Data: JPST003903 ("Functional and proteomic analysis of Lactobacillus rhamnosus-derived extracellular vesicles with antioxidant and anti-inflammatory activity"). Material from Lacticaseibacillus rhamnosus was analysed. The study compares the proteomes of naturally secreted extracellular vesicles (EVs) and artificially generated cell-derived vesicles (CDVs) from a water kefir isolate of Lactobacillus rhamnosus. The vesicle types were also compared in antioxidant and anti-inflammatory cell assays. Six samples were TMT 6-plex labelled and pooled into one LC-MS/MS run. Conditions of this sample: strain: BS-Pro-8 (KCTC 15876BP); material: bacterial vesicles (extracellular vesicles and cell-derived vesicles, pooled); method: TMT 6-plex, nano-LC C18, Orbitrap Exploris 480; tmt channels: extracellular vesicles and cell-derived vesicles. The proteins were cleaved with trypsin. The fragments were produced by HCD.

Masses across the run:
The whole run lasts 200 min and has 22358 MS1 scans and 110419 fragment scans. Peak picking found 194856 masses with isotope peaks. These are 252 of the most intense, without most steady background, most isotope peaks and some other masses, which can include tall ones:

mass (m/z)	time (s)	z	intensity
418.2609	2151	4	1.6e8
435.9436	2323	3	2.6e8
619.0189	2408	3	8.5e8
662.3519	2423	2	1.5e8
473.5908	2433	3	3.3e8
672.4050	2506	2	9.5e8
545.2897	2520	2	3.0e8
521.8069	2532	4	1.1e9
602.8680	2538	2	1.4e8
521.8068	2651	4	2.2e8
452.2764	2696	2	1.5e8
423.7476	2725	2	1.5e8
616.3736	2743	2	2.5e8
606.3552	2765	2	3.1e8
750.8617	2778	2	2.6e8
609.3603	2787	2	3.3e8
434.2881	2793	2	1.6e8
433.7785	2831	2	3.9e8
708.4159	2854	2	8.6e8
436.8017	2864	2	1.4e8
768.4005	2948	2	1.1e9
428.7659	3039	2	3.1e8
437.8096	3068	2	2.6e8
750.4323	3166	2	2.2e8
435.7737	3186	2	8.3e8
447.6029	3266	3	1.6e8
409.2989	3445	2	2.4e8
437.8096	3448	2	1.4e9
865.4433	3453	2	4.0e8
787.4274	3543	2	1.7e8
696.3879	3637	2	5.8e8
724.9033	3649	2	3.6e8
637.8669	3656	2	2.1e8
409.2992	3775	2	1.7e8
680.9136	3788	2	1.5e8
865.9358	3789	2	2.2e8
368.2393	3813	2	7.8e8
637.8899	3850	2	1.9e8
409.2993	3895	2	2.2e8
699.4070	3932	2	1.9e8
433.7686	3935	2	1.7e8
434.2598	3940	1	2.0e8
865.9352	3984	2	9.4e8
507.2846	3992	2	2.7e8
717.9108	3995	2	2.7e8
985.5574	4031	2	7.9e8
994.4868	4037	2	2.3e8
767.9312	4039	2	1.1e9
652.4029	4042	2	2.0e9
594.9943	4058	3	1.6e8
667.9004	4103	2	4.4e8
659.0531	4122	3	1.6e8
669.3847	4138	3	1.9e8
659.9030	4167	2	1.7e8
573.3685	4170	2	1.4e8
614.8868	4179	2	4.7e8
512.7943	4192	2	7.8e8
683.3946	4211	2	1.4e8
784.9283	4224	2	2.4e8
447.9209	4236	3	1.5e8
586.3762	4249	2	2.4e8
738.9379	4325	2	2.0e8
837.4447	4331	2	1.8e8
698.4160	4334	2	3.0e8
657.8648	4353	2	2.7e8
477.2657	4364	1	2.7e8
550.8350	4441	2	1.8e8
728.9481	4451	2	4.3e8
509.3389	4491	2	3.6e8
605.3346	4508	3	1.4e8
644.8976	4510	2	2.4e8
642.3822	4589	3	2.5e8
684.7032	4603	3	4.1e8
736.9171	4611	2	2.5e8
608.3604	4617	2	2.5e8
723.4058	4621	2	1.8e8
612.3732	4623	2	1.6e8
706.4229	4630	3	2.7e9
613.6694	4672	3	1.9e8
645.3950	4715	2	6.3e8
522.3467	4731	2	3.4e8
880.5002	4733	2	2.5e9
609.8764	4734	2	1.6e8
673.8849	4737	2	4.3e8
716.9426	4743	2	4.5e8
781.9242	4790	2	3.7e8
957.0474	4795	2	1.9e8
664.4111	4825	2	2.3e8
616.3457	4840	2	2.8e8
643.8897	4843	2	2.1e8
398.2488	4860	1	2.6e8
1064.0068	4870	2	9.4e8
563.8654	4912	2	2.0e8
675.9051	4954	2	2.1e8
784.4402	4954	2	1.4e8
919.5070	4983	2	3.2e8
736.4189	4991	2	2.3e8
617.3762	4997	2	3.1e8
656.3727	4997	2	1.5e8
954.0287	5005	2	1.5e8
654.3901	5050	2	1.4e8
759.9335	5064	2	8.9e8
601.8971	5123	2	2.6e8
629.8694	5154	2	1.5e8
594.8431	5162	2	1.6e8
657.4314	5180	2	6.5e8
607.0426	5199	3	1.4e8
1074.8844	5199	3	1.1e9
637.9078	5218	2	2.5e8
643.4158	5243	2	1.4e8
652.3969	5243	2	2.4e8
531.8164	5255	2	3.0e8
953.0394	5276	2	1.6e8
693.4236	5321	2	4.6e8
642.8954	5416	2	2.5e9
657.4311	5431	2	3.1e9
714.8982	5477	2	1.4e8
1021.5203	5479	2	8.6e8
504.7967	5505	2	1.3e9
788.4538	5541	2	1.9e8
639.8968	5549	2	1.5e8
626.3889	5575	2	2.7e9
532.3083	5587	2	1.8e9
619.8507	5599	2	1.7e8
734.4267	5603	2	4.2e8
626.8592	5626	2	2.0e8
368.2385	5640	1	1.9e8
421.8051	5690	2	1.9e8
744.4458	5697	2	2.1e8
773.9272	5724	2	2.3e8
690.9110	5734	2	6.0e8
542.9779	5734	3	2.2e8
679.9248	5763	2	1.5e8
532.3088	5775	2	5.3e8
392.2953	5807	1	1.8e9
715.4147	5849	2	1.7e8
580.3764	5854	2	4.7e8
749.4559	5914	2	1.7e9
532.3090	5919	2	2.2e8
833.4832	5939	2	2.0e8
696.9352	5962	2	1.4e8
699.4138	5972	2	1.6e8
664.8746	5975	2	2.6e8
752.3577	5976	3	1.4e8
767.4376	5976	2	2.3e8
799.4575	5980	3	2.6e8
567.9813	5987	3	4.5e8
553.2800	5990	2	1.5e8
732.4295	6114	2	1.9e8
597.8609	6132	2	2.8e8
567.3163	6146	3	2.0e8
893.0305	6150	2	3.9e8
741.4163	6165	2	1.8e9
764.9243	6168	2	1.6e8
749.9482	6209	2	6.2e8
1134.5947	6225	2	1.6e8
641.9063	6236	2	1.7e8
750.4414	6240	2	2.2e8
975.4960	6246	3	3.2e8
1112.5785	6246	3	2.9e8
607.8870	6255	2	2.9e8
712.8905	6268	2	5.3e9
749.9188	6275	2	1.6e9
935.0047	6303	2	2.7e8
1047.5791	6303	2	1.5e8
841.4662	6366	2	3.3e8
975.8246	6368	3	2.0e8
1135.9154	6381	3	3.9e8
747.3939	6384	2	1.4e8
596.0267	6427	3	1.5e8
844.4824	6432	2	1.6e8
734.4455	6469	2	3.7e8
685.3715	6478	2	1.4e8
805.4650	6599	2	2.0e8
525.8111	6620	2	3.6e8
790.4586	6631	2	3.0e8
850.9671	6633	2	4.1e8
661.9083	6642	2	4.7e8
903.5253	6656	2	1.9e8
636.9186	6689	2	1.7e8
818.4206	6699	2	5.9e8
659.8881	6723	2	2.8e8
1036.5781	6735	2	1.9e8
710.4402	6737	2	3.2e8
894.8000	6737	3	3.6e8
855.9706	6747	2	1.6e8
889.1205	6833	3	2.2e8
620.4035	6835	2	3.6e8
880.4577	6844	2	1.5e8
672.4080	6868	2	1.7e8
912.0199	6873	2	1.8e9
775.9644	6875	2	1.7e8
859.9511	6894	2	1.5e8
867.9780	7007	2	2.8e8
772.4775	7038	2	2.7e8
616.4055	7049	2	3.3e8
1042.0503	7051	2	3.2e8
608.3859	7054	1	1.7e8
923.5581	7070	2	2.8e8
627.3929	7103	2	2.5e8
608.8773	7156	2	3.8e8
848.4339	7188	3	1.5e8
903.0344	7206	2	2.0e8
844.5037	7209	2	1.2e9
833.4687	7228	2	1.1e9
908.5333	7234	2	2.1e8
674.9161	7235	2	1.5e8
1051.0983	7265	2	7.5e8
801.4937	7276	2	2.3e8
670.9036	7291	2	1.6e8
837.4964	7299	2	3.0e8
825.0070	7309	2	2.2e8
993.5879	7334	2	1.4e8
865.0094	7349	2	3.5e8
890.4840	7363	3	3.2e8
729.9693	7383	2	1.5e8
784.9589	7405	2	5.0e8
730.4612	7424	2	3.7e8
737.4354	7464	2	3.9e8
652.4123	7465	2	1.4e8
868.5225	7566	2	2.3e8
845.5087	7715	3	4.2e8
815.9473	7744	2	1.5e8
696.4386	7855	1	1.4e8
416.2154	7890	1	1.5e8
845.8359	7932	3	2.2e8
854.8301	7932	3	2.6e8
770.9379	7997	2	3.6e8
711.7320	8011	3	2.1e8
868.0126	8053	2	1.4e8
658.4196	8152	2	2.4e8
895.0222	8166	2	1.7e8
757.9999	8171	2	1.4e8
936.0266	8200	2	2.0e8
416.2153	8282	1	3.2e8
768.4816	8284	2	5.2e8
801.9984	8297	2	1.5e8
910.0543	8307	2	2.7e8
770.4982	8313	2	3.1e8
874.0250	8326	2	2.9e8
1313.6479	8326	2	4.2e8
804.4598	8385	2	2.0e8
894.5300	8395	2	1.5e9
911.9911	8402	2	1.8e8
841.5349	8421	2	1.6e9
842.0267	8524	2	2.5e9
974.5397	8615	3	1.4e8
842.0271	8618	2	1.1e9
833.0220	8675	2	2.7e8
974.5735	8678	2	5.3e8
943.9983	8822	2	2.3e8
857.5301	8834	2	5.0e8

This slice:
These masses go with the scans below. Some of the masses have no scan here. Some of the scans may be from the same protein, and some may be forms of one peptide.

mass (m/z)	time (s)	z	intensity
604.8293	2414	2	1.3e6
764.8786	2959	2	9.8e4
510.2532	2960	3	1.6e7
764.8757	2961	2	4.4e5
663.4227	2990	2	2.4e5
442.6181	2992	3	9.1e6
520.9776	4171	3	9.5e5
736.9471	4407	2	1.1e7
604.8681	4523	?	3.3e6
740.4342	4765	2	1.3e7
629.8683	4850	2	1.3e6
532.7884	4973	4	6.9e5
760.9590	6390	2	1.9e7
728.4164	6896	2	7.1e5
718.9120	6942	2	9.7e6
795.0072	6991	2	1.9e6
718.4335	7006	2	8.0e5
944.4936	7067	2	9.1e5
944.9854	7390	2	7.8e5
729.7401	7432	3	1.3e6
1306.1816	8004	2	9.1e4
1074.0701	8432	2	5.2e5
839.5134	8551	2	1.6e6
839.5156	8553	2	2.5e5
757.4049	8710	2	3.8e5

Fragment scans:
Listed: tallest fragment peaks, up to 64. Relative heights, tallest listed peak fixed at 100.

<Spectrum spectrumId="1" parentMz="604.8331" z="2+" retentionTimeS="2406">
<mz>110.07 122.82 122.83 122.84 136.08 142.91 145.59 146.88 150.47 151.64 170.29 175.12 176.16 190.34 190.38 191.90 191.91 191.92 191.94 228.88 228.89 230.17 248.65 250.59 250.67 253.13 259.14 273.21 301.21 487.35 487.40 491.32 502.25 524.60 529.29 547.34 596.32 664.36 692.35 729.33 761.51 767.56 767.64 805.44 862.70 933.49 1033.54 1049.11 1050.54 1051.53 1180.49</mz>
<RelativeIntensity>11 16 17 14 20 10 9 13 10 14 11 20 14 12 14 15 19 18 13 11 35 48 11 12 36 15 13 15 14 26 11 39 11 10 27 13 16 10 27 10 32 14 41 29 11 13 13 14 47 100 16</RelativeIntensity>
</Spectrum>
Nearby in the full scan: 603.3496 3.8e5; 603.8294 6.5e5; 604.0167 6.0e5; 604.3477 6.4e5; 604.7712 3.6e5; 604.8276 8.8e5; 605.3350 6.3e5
Explained peaks: 175.12 is y1, 301.21 is b1, 529.29 is b3, 692.35 is b4, 805.44 is b5, 933.49 is b6, 259.14 is y2-NH3, 273.21 is a1, 664.36 is a4, 596.32 is precursor-NH3++, 136.08 is immonium Y, 230.17 is intact tag
Possible peptides:
1. [TMT6plex]-ANNYIQTR: 80%
2. none of these: 20%
Source protein: Galactose-1-phosphate uridylyltransferase (galT, Q29ZI7), if the peptide is right

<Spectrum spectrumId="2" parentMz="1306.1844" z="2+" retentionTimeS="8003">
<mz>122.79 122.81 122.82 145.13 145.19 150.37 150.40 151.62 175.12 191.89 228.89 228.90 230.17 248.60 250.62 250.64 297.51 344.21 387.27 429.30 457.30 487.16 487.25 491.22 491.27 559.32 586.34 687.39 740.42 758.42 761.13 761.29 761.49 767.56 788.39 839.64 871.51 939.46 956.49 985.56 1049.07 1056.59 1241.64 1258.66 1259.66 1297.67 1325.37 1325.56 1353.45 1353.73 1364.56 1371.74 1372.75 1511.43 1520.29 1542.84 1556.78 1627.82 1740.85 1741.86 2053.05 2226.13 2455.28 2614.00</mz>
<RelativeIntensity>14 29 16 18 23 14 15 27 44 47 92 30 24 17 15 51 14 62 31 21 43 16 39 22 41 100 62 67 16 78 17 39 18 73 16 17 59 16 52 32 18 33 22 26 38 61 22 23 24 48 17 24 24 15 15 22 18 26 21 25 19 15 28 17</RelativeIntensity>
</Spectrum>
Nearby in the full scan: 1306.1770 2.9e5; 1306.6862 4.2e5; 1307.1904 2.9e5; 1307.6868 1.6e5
Explained peaks: 175.12 is y1, 387.27 is y3, 559.32 is y5, 788.39 is y7, 956.49 is y9, 1353.73 is y13, 1740.85 is y17, 344.21 is b1, 457.30 is b2, 586.34 is b3, 687.39 is b4, 758.42 is b5, 871.51 is b6, 985.56 is b7, 1056.59 is b8, 1258.66 is b10, 1371.74 is b11, 2053.05 is b18, 939.46 is y9-NH3, 740.42 is b5-H2O, 1241.64 is b10-NH3, 429.30 is a2, 1297.67 is precursor-NH3++, 230.17 is intact tag, 1259.66 is b10 iso1, 1741.86 is y17 iso1
Possible peptides:
1. [TMT6plex]-NIETAINASDLGINPANDGDVIR: 99%
Source protein: Ribosome-recycling factor (frr, A0A508Z4T9)

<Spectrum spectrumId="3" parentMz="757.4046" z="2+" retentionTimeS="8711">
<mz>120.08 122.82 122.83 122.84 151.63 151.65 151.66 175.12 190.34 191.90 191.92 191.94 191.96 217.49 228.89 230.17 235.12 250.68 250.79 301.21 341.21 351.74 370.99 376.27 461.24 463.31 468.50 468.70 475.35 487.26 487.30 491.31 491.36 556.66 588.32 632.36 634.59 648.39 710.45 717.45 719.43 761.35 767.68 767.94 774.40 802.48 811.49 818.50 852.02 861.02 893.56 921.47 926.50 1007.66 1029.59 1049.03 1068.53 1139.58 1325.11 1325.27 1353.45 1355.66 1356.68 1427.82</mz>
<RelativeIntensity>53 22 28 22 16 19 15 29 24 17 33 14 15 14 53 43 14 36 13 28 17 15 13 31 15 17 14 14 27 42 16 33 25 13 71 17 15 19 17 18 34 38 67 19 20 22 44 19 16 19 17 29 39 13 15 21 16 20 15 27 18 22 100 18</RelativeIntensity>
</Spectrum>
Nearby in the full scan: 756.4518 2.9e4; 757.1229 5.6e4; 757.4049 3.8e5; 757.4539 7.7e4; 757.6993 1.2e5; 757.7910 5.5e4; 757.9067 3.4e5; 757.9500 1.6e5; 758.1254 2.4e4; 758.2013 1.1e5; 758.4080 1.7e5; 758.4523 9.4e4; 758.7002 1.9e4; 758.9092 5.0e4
Explained peaks: 175.12 is y1, 926.50 is y7, 301.21 is b1, 588.32 is b4, 774.40 is b5, 921.47 is b6, 1068.53 is b7, 1139.58 is b8, 120.08 is immonium F, 230.17 is intact tag
Possible peptides:
1. [TMT6plex]-AATDWFFALSR: 99%
Source protein: Galactose-1-phosphate uridylyltransferase (galT, Q29ZI7)

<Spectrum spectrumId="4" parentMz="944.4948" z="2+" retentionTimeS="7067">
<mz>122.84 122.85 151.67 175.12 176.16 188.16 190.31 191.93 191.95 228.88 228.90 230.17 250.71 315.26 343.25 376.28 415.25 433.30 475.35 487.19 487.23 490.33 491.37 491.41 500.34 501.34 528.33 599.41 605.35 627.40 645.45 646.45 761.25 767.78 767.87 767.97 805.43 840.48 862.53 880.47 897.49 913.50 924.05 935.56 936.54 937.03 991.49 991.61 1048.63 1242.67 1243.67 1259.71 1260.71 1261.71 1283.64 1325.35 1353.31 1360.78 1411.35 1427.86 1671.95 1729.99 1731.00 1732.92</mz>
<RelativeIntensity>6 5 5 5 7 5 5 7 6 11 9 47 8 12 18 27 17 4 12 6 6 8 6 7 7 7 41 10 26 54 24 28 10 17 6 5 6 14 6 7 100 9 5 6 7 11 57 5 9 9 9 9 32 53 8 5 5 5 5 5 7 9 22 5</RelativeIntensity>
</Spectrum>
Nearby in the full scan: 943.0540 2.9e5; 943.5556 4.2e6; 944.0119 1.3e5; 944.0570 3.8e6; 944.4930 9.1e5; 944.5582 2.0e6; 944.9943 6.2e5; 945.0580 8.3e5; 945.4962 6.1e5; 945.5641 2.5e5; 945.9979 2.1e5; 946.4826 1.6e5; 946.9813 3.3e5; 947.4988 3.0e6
Explained peaks: 175.12 is y1, 897.49 is y10, 1283.64 is y14, 343.25 is b1, 490.33 is b2, 605.35 is b3, 805.43 is b5, 991.49 is b7, 315.26 is a1, 230.17 is intact tag
Possible peptides:
1. [TMT6plex]-IFDAEADPGLGNGGLGR: 85%
2. none of these: 15%
Source protein: Alpha-1,4 glucan phosphorylase (CYJ91_08715, A0AAP8IZH3)

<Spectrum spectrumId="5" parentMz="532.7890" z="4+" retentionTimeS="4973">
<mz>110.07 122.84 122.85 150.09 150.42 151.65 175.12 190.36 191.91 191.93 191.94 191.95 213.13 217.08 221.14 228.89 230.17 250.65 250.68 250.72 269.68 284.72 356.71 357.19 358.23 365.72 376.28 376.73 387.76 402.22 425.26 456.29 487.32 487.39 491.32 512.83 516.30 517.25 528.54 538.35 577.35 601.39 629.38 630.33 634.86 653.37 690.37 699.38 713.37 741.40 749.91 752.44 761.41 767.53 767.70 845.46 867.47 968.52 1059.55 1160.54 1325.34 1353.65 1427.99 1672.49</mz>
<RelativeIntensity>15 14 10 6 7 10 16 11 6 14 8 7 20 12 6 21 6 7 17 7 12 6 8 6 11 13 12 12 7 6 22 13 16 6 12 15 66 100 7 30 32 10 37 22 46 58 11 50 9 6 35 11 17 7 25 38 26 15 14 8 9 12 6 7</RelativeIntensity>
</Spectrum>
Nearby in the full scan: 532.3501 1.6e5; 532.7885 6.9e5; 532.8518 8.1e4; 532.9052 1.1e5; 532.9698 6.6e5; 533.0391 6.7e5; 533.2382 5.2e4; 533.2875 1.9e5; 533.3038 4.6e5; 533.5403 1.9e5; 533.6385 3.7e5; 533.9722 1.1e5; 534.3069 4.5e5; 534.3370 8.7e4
Explained peaks: 376.28 is y1, 387.76 is y4++, 456.29 is y5++, 512.83 is y6++, 577.35 is y7++, 634.86 is y8++, 699.38 is y9++, 749.91 is y10++, 402.22 is b2, 517.25 is b3, 630.33 is b4, 690.37 is y9-H2O++, 741.40 is y10-NH3++, 713.37 is b5-H2O, 110.07 is immonium H, 230.17 is intact tag
Possible peptides:
1. [TMT6plex]-DGDITEDELHRLEK[TMT6plex]: 99%
Source protein: Ribosome-recycling factor (frr, A0A508Z4T9)
Likely co-fragmented peptide: [TMT6plex]-QTGLTDVDIHIR (3+), giving 175.12 is y1, 425.26 is y3, 516.30 is b3, 538.35 is y4, 629.38 is b4, 653.37 is y5, 752.44 is y6, 845.46 is b6, 867.47 is y7, 968.52 is y8, 1059.55 is b8

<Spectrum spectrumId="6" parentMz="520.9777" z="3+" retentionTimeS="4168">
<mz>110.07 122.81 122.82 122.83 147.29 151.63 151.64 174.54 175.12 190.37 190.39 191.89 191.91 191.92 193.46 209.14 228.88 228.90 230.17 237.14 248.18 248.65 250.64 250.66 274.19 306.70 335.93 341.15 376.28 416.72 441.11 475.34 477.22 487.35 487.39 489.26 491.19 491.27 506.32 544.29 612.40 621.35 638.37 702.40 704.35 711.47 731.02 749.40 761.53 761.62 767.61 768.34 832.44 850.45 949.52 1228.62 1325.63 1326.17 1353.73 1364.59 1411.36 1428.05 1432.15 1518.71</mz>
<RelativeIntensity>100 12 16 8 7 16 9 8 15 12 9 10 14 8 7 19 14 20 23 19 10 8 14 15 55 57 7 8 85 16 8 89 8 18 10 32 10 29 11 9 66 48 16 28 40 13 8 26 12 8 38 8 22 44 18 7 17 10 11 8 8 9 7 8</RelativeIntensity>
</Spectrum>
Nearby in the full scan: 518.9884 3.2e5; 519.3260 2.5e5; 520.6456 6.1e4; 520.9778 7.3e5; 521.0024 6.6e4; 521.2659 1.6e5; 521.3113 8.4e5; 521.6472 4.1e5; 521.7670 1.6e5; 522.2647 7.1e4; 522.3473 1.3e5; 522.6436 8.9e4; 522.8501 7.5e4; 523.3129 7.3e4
Explained peaks: 376.28 is y1, 475.34 is y2, 612.40 is y3, 306.70 is y3++, 711.47 is y4, 506.32 is b2, 621.35 is b3, 749.40 is b4, 850.45 is b5, 949.52 is b6, 832.44 is b5-H2O, 209.14 is internal-VH-CO, 237.14 is internal-VH, 110.07 is immonium H, 230.17 is intact tag
Possible peptides:
1. [TMT6plex]-YIDQTVHVK[TMT6plex]: 99%
Source protein: Alpha-1,4 glucan phosphorylase (CYJ91_08715, A0AAP8IZH3)

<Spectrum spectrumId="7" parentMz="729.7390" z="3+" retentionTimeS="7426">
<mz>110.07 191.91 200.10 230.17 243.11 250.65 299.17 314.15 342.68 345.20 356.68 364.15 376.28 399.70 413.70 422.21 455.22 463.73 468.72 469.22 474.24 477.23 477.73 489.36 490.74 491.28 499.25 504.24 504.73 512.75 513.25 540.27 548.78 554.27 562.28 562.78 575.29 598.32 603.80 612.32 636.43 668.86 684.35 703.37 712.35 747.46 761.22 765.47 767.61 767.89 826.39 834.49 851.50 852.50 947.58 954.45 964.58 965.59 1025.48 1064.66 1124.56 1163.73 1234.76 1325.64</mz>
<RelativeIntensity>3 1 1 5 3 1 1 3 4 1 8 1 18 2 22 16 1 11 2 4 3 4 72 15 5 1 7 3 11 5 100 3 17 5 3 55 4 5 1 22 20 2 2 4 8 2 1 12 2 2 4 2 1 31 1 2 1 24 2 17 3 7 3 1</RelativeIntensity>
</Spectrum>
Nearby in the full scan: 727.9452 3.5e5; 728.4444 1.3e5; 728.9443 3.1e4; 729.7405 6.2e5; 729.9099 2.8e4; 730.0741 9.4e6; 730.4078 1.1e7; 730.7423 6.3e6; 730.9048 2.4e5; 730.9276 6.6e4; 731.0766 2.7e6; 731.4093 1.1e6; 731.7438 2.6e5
Explained peaks: -
Possible peptides: no confident match
Part of the spectrum fits: [TMT6plex]-DETHNQAVVLSEFLK[TMT6plex] (3+), giving 376.28 is y1, 474.24 is b2, 489.36 is y2, 575.29 is b3, 636.43 is y3, 712.35 is b4, 765.47 is y4, 826.39 is b5, 852.50 is y5, 954.45 is b6, 965.59 is y6, 1025.48 is b7, 1064.66 is y7, 1124.56 is b8, 1163.73 is y8, 1234.76 is y9

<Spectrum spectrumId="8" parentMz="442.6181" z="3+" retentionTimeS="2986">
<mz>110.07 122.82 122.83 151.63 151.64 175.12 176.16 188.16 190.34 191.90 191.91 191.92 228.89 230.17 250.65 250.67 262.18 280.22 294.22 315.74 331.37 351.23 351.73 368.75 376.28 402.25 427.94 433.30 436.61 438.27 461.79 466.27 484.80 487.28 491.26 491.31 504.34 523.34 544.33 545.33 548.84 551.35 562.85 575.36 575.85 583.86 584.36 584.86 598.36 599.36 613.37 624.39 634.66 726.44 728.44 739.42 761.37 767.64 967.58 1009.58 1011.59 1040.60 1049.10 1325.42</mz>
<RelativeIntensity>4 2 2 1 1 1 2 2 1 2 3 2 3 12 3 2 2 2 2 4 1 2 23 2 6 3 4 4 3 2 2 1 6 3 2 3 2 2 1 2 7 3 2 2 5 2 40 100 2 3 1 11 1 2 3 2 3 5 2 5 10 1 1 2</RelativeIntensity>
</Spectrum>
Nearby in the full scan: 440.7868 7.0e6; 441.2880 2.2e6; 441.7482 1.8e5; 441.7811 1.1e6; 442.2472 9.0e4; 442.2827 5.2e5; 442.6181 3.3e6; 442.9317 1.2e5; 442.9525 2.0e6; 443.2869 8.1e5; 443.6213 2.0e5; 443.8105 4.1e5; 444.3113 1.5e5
Explained peaks: 376.28 is y1, 433.30 is y2, 504.34 is y3, 438.27 is b2, 551.35 is b3, 436.61 is precursor-H2O+++, 110.07 is immonium H, 230.17 is intact tag
Possible peptides:
1. [TMT6plex]-HALLGTAGK[TMT6plex]: 90%
Source protein: YfhO family protein (E6L36_09435, A0AB74IFT0)

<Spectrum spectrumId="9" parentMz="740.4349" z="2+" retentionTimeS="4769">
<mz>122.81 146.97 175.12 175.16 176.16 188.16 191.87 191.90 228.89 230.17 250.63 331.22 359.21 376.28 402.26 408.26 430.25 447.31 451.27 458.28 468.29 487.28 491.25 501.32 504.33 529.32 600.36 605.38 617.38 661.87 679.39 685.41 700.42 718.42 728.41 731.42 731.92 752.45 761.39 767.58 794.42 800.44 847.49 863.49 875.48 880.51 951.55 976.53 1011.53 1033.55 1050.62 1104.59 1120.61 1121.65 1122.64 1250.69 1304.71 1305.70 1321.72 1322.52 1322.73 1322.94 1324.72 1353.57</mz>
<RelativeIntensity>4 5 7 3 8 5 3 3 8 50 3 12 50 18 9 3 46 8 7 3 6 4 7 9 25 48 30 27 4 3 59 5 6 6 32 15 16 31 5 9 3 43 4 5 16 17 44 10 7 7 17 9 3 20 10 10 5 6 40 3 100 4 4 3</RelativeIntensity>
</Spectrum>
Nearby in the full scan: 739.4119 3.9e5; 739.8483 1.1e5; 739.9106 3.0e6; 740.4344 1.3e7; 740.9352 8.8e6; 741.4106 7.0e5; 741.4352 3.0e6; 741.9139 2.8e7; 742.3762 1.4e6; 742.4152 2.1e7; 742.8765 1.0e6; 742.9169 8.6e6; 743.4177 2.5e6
Explained peaks: 376.28 is y1, 447.31 is y2, 504.33 is y3, 605.38 is y4, 752.45 is y5, 880.51 is y6, 951.55 is y7, 1050.62 is y8, 1121.65 is y9, 359.21 is b1, 430.25 is b2, 529.32 is b3, 600.36 is b4, 728.41 is b5, 875.48 is b6, 976.53 is b7, 1033.55 is b8, 1104.59 is b9, 863.49 is y6-NH3, 331.22 is a1, 402.26 is a2, 501.32 is a3, 700.42 is a5, 847.49 is a6, 731.42 is precursor-H2O++, 731.92 is precursor-NH3++, 230.17 is intact tag
Possible peptides:
1. [TMT6plex]-EAVAQFTGAK[TMT6plex]: 99%
Source protein: VanZ family protein (HWN39_06830, A0A7Y7QFQ3)

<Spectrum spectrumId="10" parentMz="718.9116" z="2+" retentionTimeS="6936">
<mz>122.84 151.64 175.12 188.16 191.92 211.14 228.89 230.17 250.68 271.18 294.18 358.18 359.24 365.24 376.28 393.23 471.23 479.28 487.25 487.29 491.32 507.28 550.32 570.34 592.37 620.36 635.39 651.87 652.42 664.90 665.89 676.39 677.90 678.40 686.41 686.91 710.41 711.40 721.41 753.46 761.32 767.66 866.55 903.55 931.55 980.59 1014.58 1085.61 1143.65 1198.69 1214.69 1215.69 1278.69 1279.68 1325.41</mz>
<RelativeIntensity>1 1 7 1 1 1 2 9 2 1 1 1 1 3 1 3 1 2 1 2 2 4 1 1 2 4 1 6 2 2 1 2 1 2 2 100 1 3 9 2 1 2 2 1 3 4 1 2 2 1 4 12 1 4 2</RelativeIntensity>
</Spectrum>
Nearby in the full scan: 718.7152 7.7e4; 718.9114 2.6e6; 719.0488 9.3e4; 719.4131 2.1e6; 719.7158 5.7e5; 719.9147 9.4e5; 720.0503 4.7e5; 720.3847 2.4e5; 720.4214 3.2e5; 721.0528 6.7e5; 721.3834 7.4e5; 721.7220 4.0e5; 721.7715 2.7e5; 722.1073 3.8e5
Explained peaks: 175.12 is y1, 359.24 is y3, 393.23 is b1, 507.28 is b2, 620.36 is b3, 721.41 is b4, 931.55 is b6, 271.18 is y2-NH3, 753.46 is y7-CH4SO, 866.55 is y8-CH4SO, 980.59 is y9-CH4SO, 1014.58 is b7-CH4SO, 1085.61 is b8-CH4SO, 365.24 is a1, 479.28 is a2, 592.37 is a3, 903.55 is a6, 686.91 is precursor-CH4SO++, 230.17 is intact tag
Possible peptides:
1. [TMT6plex]-YNLTPLM[Oxidation]ALR: 99%
Source protein: VanZ family protein (HWN39_06830, A0A7Y7QFQ3)

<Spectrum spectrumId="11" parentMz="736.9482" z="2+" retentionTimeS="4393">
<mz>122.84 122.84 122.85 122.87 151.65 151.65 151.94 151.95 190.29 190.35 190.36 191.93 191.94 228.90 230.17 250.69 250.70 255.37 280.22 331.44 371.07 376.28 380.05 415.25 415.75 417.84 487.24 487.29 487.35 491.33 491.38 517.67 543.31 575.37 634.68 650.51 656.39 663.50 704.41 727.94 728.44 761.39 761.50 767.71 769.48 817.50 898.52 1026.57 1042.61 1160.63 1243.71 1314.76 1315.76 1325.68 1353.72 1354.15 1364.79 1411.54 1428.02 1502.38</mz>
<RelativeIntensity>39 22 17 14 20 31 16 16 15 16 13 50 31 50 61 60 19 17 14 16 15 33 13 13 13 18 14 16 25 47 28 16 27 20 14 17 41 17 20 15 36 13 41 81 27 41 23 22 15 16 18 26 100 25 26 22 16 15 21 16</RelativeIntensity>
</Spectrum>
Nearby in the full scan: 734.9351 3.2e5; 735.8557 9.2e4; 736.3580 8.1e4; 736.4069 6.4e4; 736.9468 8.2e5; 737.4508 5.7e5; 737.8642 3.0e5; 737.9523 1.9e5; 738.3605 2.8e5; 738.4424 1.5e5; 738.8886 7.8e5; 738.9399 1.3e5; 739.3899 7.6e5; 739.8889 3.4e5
Explained peaks: 376.28 is y1, 575.37 is y3, 704.41 is y4, 817.50 is y5, 415.25 is b2, 543.31 is b3, 656.39 is b4, 769.48 is b5, 898.52 is b6, 1026.57 is b7, 727.94 is precursor-H2O++, 728.44 is precursor-NH3++, 230.17 is intact tag
Possible peptides:
1. [TMT6plex]-ANQIIEQAK[TMT6plex]: 99%
Source protein: Ribosome-recycling factor (frr, A0A508Z4T9)

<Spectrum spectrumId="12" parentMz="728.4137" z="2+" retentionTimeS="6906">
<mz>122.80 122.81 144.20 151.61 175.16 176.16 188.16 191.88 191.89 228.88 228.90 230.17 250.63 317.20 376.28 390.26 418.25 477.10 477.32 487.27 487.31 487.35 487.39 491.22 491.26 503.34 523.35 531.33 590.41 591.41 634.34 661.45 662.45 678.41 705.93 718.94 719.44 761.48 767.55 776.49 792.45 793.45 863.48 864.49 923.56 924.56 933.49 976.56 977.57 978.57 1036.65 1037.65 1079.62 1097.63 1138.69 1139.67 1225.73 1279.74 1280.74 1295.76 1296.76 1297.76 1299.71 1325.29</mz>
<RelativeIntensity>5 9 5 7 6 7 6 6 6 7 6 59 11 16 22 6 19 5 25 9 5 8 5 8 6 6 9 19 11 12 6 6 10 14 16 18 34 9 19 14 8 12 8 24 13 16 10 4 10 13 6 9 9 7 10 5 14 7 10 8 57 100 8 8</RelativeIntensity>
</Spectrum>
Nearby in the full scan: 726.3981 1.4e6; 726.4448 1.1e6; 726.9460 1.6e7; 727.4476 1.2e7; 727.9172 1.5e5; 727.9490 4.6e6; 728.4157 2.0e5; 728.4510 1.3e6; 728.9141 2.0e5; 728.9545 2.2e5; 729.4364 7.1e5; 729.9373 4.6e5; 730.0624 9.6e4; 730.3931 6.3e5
Explained peaks: 376.28 is y1, 523.35 is y2, 1097.63 is y7, 487.27 is b2, 634.34 is b3, 933.49 is b6, 230.17 is intact tag
Possible peptides:
1. [TMT6plex]-EQFIADFK[TMT6plex]: 90%
Source protein: Alpha-1,4 glucan phosphorylase (CYJ91_08715, A0AAP8IZH3)
Likely co-fragmented peptide: [TMT6plex]-STLFNAITK[TMT6plex] (2+), giving 418.25 is b2, 477.32 is y2, 531.33 is b3, 590.41 is y3, 661.45 is y4, 678.41 is b4, 792.45 is b5, 863.48 is b6, 976.56 is b7

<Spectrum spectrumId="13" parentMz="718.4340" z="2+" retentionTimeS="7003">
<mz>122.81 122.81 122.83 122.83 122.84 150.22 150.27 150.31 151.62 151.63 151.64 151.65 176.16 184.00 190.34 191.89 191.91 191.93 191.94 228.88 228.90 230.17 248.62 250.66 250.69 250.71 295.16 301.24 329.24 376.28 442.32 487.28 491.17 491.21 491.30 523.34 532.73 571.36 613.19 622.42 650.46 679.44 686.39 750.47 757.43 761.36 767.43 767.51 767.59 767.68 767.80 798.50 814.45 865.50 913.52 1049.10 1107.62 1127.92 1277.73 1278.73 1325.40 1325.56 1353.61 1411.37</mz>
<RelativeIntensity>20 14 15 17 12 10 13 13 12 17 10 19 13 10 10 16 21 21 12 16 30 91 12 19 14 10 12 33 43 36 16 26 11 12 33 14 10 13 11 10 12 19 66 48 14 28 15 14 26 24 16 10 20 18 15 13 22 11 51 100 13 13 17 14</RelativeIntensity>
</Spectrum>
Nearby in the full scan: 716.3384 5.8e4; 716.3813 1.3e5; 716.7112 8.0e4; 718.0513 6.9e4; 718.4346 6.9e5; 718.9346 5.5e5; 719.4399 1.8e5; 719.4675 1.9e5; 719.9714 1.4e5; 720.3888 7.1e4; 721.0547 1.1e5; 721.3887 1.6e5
Explained peaks: 376.28 is y1, 523.34 is y2, 622.42 is y3, 679.44 is y4, 750.47 is y5, 865.50 is y6, 1107.62 is y8, 329.24 is b1, 442.32 is b2, 571.36 is b3, 686.39 is b4, 757.43 is b5, 814.45 is b6, 913.52 is b7, 301.24 is a1, 230.17 is intact tag
Possible peptides:
1. [TMT6plex]-VLEDAGVFK[TMT6plex]: 99%
Source protein: Galactose-1-phosphate uridylyltransferase (galT, Q29ZI7)

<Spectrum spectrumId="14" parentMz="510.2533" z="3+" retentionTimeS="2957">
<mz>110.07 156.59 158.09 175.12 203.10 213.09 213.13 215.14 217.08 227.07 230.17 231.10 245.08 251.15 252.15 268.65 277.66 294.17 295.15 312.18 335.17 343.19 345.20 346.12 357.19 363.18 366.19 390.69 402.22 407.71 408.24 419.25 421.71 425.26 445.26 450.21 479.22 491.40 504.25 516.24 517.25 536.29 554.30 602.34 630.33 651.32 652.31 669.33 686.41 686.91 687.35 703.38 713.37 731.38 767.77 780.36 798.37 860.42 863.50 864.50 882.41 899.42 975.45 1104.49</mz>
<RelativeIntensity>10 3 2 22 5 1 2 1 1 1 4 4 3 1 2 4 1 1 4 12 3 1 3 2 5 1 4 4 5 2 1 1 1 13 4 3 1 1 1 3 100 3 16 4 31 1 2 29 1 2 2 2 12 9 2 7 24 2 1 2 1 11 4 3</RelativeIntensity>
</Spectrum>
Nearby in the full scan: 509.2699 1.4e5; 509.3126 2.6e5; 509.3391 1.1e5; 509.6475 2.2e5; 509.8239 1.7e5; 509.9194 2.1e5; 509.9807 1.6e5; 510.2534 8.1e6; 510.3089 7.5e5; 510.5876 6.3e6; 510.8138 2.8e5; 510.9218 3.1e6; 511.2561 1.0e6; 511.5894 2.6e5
Compared with scan 5, this peptide measures about 599.39 Da lighter. Recurring here: scan 5's b2, b3 and b4. Moved by the same mass, divided by the ion's charge: that scan's y5++ to 156.59 (y2++ here), y6++ to 213.13 (y3++ here), y7++ to 277.66 (y4++ here), y8++ to 335.17 (y5++ here), y10++ to 450.21 (y7++ here).
Explained peaks: 175.12 is y1, 312.18 is y2, 156.59 is y2++, 425.26 is y3, 213.13 is y3++, 554.30 is y4, 277.66 is y4++, 669.33 is y5, 335.17 is y5++, 798.37 is y6, 899.42 is y7, 450.21 is y7++, 345.20 is b1, 402.22 is b2, 517.25 is b3, 630.33 is b4, 731.38 is b5, 860.42 is b6, 975.45 is b7, 1104.49 is b8, 158.09 is y1-NH3, 294.17 is y2-H2O, 295.15 is y2-NH3, 408.24 is y3-NH3, 536.29 is y4-H2O, 268.65 is y4-H2O++, 651.32 is y5-H2O, 652.31 is y5-NH3, 780.36 is y6-H2O, 390.69 is y6-H2O++, 713.37 is b5-H2O, 602.34 is a4, 703.38 is a5, 504.25 is precursor-H2O+++, 203.10 is internal-TE-CO, 213.09 is internal-TE-H2O, 215.14 is internal-IT, 217.08 is internal-ED-CO, 227.07 is internal-ED-H2O, 231.10 is internal-TE, 245.08 is internal-ED, 251.15 is internal-LH, 346.12 is internal-TED, 110.07 is immonium H, 230.17 is intact tag
Possible peptides:
1. [TMT6plex]-DGDITEDELHR: 99%
Source protein: Ribosome-recycling factor (frr, A0A508Z4T9)

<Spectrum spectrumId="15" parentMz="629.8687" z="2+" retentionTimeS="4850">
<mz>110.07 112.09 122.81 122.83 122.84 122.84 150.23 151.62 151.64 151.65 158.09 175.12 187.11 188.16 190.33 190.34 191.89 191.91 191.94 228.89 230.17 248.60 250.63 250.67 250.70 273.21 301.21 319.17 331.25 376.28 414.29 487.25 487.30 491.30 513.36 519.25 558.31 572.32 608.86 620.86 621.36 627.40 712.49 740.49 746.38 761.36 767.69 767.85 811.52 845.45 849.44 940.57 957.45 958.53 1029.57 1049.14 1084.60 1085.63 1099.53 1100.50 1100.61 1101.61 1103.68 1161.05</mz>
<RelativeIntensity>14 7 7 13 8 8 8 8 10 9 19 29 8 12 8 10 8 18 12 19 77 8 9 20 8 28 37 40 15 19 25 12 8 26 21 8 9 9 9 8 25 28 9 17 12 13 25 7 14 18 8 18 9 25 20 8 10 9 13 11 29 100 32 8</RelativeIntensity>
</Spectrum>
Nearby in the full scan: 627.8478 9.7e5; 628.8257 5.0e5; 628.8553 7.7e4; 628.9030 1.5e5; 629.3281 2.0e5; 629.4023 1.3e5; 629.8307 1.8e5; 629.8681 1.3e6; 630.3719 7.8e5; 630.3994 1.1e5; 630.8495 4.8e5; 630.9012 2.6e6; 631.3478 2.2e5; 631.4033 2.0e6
Explained peaks: 175.12 is y1, 319.17 is y3, 519.25 is y5, 746.38 is y7, 845.45 is y8, 958.53 is y9, 301.21 is b1, 414.29 is b2, 513.36 is b3, 627.40 is b4, 740.49 is b5, 811.52 is b6, 940.57 is b7, 158.09 is y1-NH3, 273.21 is a1, 712.49 is a5, 620.86 is precursor-H2O++, 621.36 is precursor-NH3++, 112.09 is immonium R-NH3, 230.17 is intact tag
Possible peptides:
1. [TMT6plex]-ALVNIAESGR: 99%
Source protein: Alpha-1,4 glucan phosphorylase (CYJ91_08715, A0AAP8IZH3)

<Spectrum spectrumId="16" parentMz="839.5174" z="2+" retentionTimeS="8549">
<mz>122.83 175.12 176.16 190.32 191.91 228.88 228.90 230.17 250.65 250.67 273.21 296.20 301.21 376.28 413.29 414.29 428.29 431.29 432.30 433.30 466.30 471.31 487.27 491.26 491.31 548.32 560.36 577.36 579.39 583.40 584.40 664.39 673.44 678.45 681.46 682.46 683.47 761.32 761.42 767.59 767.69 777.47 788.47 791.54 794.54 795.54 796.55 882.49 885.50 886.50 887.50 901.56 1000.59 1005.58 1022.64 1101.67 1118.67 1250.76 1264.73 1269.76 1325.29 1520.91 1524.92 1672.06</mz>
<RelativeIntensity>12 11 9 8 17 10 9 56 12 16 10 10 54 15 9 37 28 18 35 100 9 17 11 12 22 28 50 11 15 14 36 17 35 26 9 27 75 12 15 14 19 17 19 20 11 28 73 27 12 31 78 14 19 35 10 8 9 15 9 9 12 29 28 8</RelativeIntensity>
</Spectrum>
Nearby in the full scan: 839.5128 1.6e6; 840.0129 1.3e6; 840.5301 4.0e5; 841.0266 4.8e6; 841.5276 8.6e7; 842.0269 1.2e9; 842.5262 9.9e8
Explained peaks: 376.28 is y1, 560.36 is y3, 673.44 is y4, 788.47 is y5, 901.56 is y6, 1101.67 is y8, 1264.73 is y9, 301.21 is b1, 414.29 is b2, 577.36 is b3, 664.39 is b4, 777.47 is b5, 1005.58 is b7, 1118.67 is b8, 273.21 is a1, 230.17 is intact tag
Possible peptides:
1. [TMT6plex]-ALYSLIDLPSK[TMT6plex]: 99%
Source protein: YfhO family protein (E6L36_09435, A0AB74IFT0)

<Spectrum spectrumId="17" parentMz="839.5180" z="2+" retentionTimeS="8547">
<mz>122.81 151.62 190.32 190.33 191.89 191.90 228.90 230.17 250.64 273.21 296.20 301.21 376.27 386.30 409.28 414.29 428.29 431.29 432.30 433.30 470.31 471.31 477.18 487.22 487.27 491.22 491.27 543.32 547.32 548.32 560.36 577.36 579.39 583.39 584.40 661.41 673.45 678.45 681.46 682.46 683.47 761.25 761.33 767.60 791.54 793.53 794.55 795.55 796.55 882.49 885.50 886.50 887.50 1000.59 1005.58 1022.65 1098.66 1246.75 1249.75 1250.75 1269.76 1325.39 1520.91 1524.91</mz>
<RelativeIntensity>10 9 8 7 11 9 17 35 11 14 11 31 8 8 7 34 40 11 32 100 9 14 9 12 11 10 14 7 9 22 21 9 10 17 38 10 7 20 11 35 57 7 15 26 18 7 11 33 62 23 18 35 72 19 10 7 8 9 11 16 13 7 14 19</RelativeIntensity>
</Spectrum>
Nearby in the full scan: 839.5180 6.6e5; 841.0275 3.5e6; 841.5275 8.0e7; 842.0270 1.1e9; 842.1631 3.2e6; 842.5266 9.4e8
Same precursor as scan 16 and at about the same time. Recurring here: that scan's b1, b2, b3, b7, y1, y3 and y4.
Explained peaks: 376.27 is y1, 560.36 is y3, 673.45 is y4, 301.21 is b1, 414.29 is b2, 577.36 is b3, 1005.58 is b7, 273.21 is a1, 386.30 is a2, 230.17 is intact tag
Possible peptides:
1. [TMT6plex]-ALYSLIDLPSK[TMT6plex]: 90%
Source protein: YfhO family protein (E6L36_09435, A0AB74IFT0)

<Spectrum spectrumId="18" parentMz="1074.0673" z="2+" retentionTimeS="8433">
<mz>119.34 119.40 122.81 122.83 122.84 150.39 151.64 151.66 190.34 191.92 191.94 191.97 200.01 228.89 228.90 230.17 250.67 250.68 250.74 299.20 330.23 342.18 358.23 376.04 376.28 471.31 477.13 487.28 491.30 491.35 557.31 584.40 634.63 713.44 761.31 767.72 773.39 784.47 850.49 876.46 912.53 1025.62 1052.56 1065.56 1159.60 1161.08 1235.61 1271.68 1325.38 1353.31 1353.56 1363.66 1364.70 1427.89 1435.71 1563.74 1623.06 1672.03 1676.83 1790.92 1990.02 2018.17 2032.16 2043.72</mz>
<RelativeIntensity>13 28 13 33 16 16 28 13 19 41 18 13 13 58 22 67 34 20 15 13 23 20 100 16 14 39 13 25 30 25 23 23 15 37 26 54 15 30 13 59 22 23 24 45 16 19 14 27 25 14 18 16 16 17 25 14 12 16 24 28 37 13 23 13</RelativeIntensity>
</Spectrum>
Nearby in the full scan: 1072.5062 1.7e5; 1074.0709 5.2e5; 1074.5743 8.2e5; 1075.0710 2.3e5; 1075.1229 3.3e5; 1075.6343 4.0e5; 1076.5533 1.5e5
Explained peaks: 557.31 is y5, 876.46 is y8, 1235.61 is y11, 1363.66 is y12, 1563.74 is y14, 1676.83 is y15, 358.23 is b1, 471.31 is b2, 584.40 is b3, 713.44 is b4, 784.47 is b5, 912.53 is b6, 1025.62 is b7, 1271.68 is b9, 342.18 is y3-NH3, 330.23 is a1, 1065.56 is precursor-NH3++, 230.17 is intact tag
Possible peptides:
1. [TMT6plex]-QILEAQLMDFATPTPSR: 90%
Source protein: Galactose-1-phosphate uridylyltransferase (galT, Q29ZI7)

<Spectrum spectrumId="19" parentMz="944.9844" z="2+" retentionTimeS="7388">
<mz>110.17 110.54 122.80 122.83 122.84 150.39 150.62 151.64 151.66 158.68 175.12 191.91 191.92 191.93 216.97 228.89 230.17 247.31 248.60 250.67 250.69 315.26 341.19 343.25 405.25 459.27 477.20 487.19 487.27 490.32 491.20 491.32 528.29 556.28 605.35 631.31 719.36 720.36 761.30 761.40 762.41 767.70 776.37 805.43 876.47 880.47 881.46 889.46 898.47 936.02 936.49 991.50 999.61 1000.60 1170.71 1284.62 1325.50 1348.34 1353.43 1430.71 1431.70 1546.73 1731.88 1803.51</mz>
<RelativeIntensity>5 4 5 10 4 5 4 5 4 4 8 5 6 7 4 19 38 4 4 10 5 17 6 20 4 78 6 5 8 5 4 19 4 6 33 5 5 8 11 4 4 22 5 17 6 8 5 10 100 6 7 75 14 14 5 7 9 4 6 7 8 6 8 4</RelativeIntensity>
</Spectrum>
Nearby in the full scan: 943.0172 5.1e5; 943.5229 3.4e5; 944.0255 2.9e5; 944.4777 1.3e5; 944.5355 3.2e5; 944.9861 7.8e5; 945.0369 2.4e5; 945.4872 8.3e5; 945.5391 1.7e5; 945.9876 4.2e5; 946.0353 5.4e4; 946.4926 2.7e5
Against scan 4, the neutral mass is about 0.98 Da heavier. Recurring here: that scan's b1, b2, b3, b5, b7 and y1. Moved by the same mass: that scan's y10 to 898.47, y14 to 1284.62.
Explained peaks: 175.12 is y1, 459.27 is y5, 631.31 is y7, 898.47 is y10, 1284.62 is y14, 1546.73 is y16, 343.25 is b1, 490.32 is b2, 605.35 is b3, 805.43 is b5, 876.47 is b6, 991.50 is b7, 1430.71 is b12, 881.46 is y10-NH3, 315.26 is a1, 230.17 is intact tag, 1431.70 is b12 iso1
Possible peptides:
1. [TMT6plex]-IFDAEADPGLGN[Deamidated]GGLGR: 99%
Source protein: Alpha-1,4 glucan phosphorylase (CYJ91_08715, A0AAP8IZH3)

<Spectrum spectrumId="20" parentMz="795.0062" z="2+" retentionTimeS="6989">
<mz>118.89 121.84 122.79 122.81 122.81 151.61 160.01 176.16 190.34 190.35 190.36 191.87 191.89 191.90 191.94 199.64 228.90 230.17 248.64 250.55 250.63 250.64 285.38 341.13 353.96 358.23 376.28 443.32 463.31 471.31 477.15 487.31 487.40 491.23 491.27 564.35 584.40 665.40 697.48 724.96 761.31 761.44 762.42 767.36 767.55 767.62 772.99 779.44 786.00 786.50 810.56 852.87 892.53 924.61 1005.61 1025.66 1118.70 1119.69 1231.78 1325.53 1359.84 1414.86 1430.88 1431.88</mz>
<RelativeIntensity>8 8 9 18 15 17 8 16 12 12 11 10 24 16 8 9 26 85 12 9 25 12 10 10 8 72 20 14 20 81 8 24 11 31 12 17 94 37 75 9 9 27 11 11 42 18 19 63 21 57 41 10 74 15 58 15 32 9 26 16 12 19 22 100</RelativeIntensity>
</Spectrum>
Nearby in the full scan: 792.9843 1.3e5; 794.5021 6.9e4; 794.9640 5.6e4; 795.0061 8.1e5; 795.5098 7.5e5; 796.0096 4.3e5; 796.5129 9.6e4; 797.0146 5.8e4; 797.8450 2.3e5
Explained peaks: 376.28 is y1, 463.31 is y2, 564.35 is y3, 665.40 is y4, 779.44 is y5, 892.53 is y6, 1005.61 is y7, 1118.70 is y8, 1231.78 is y9, 358.23 is b1, 471.31 is b2, 584.40 is b3, 697.48 is b4, 810.56 is b5, 924.61 is b6, 1025.66 is b7, 761.44 is y5-H2O, 762.42 is y5-NH3, 443.32 is a2, 786.00 is precursor-H2O++, 786.50 is precursor-NH3++, 230.17 is intact tag
Possible peptides:
1. [TMT6plex]-QLLLLNTTSK[TMT6plex]: 99%
Source protein: YfhO family protein (E6L36_09435, A0AB74IFT0)

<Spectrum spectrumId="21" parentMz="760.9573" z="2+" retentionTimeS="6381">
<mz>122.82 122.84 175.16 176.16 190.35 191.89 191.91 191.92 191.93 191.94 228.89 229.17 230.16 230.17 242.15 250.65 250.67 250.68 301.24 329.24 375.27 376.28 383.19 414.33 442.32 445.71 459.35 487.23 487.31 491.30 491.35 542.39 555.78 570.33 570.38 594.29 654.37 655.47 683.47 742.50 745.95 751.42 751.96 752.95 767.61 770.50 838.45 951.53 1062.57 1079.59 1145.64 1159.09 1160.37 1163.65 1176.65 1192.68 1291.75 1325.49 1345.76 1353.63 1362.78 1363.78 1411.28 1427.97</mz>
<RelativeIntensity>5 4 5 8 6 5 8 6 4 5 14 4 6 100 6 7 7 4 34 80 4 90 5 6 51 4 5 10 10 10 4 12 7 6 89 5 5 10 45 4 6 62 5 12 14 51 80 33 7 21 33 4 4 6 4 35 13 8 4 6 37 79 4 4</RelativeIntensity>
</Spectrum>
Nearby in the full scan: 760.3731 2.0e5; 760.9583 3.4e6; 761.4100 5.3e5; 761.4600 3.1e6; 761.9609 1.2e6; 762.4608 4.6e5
Explained peaks: 376.28 is y1, 491.30 is y2, 654.37 is y3, 751.42 is y4, 838.45 is y5, 951.53 is y6, 1079.59 is y7, 1192.68 is y8, 329.24 is b1, 442.32 is b2, 570.38 is b3, 683.47 is b4, 770.50 is b5, 1145.64 is b8, 1062.57 is y7-NH3, 301.24 is a1, 414.33 is a2, 542.39 is a3, 655.47 is a4, 742.50 is a5, 751.96 is precursor-H2O++, 242.15 is internal-LQ, 230.17 is intact tag
Possible peptides:
1. [TMT6plex]-VLQISPYDK[TMT6plex]: 99%
Source protein: Ribosome-recycling factor (frr, A0A508Z4T9)

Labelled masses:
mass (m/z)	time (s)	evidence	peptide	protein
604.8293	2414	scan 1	[TMT6plex]-ANNYIQTR (uncertain)	galT, if the peptide is right
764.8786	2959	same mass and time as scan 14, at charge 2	[TMT6plex]-DGDITEDELHR	frr
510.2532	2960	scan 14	[TMT6plex]-DGDITEDELHR	frr
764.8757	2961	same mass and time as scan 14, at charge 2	[TMT6plex]-DGDITEDELHR	frr
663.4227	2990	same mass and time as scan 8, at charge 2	[TMT6plex]-HALLGTAGK[TMT6plex]	YfhO family protein (A0AB74IFT0)
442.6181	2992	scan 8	[TMT6plex]-HALLGTAGK[TMT6plex]	YfhO family protein (A0AB74IFT0)
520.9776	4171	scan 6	[TMT6plex]-YIDQTVHVK[TMT6plex]	Alpha-1,4 glucan phosphorylase (A0AAP8IZH3)
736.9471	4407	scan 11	[TMT6plex]-ANQIIEQAK[TMT6plex]	frr
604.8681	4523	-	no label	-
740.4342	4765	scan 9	[TMT6plex]-EAVAQFTGAK[TMT6plex]	VanZ family protein (A0A7Y7QFQ3)
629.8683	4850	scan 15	[TMT6plex]-ALVNIAESGR	Alpha-1,4 glucan phosphorylase (A0AAP8IZH3)
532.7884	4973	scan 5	[TMT6plex]-DGDITEDELHRLEK[TMT6plex]	frr
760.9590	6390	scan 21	[TMT6plex]-VLQISPYDK[TMT6plex]	frr
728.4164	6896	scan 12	[TMT6plex]-EQFIADFK[TMT6plex]	Alpha-1,4 glucan phosphorylase (A0AAP8IZH3)
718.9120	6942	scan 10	[TMT6plex]-YNLTPLM[Oxidation]ALR	VanZ family protein (A0A7Y7QFQ3)
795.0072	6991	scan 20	[TMT6plex]-QLLLLNTTSK[TMT6plex]	YfhO family protein (A0AB74IFT0)
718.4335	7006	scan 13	[TMT6plex]-VLEDAGVFK[TMT6plex]	galT
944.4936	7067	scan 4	[TMT6plex]-IFDAEADPGLGNGGLGR	Alpha-1,4 glucan phosphorylase (A0AAP8IZH3)
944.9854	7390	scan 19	[TMT6plex]-IFDAEADPGLGN[Deamidated]GGLGR	Alpha-1,4 glucan phosphorylase (A0AAP8IZH3)
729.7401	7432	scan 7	no label	-
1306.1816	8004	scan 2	[TMT6plex]-NIETAINASDLGINPANDGDVIR	frr
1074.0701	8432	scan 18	[TMT6plex]-QILEAQLMDFATPTPSR	galT
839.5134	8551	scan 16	[TMT6plex]-ALYSLIDLPSK[TMT6plex]	YfhO family protein (A0AB74IFT0)
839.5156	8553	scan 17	[TMT6plex]-ALYSLIDLPSK[TMT6plex]	YfhO family protein (A0AB74IFT0)
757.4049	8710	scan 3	[TMT6plex]-AATDWFFALSR	galT

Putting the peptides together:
- Scans 2, 5, 11, 14 and 21: 5 peptides of Ribosome-recycling factor (frr, A0A508Z4T9). These scans cover residues 2-10, 64-72, 77-99 and 145-158 of its 185 residues.
- Scans 3, 13 and 18: 3 peptides of Galactose-1-phosphate uridylyltransferase (galT, Q29ZI7). These scans cover residues 72-88, 103-113 and 461-469 of its 485 residues. Scan 1 may belong here too.
- Scans 4, 6, 12, 15 and 19: 4 peptides of Alpha-1,4 glucan phosphorylase (CYJ91_08715, A0AAP8IZH3). These scans cover residues 6-13, 103-119, 513-521 and 765-774 of its 803 residues.
- Scans 8, 16, 17 and 20: 3 peptides of YfhO family protein (E6L36_09435, A0AB74IFT0). These scans cover residues 59-67, 267-277 and 558-567 of its 882 residues.
- Scans 9 and 10: 2 peptides of VanZ family protein (HWN39_06830, A0A7Y7QFQ3). These scans cover residues 67-86 of its 401 residues.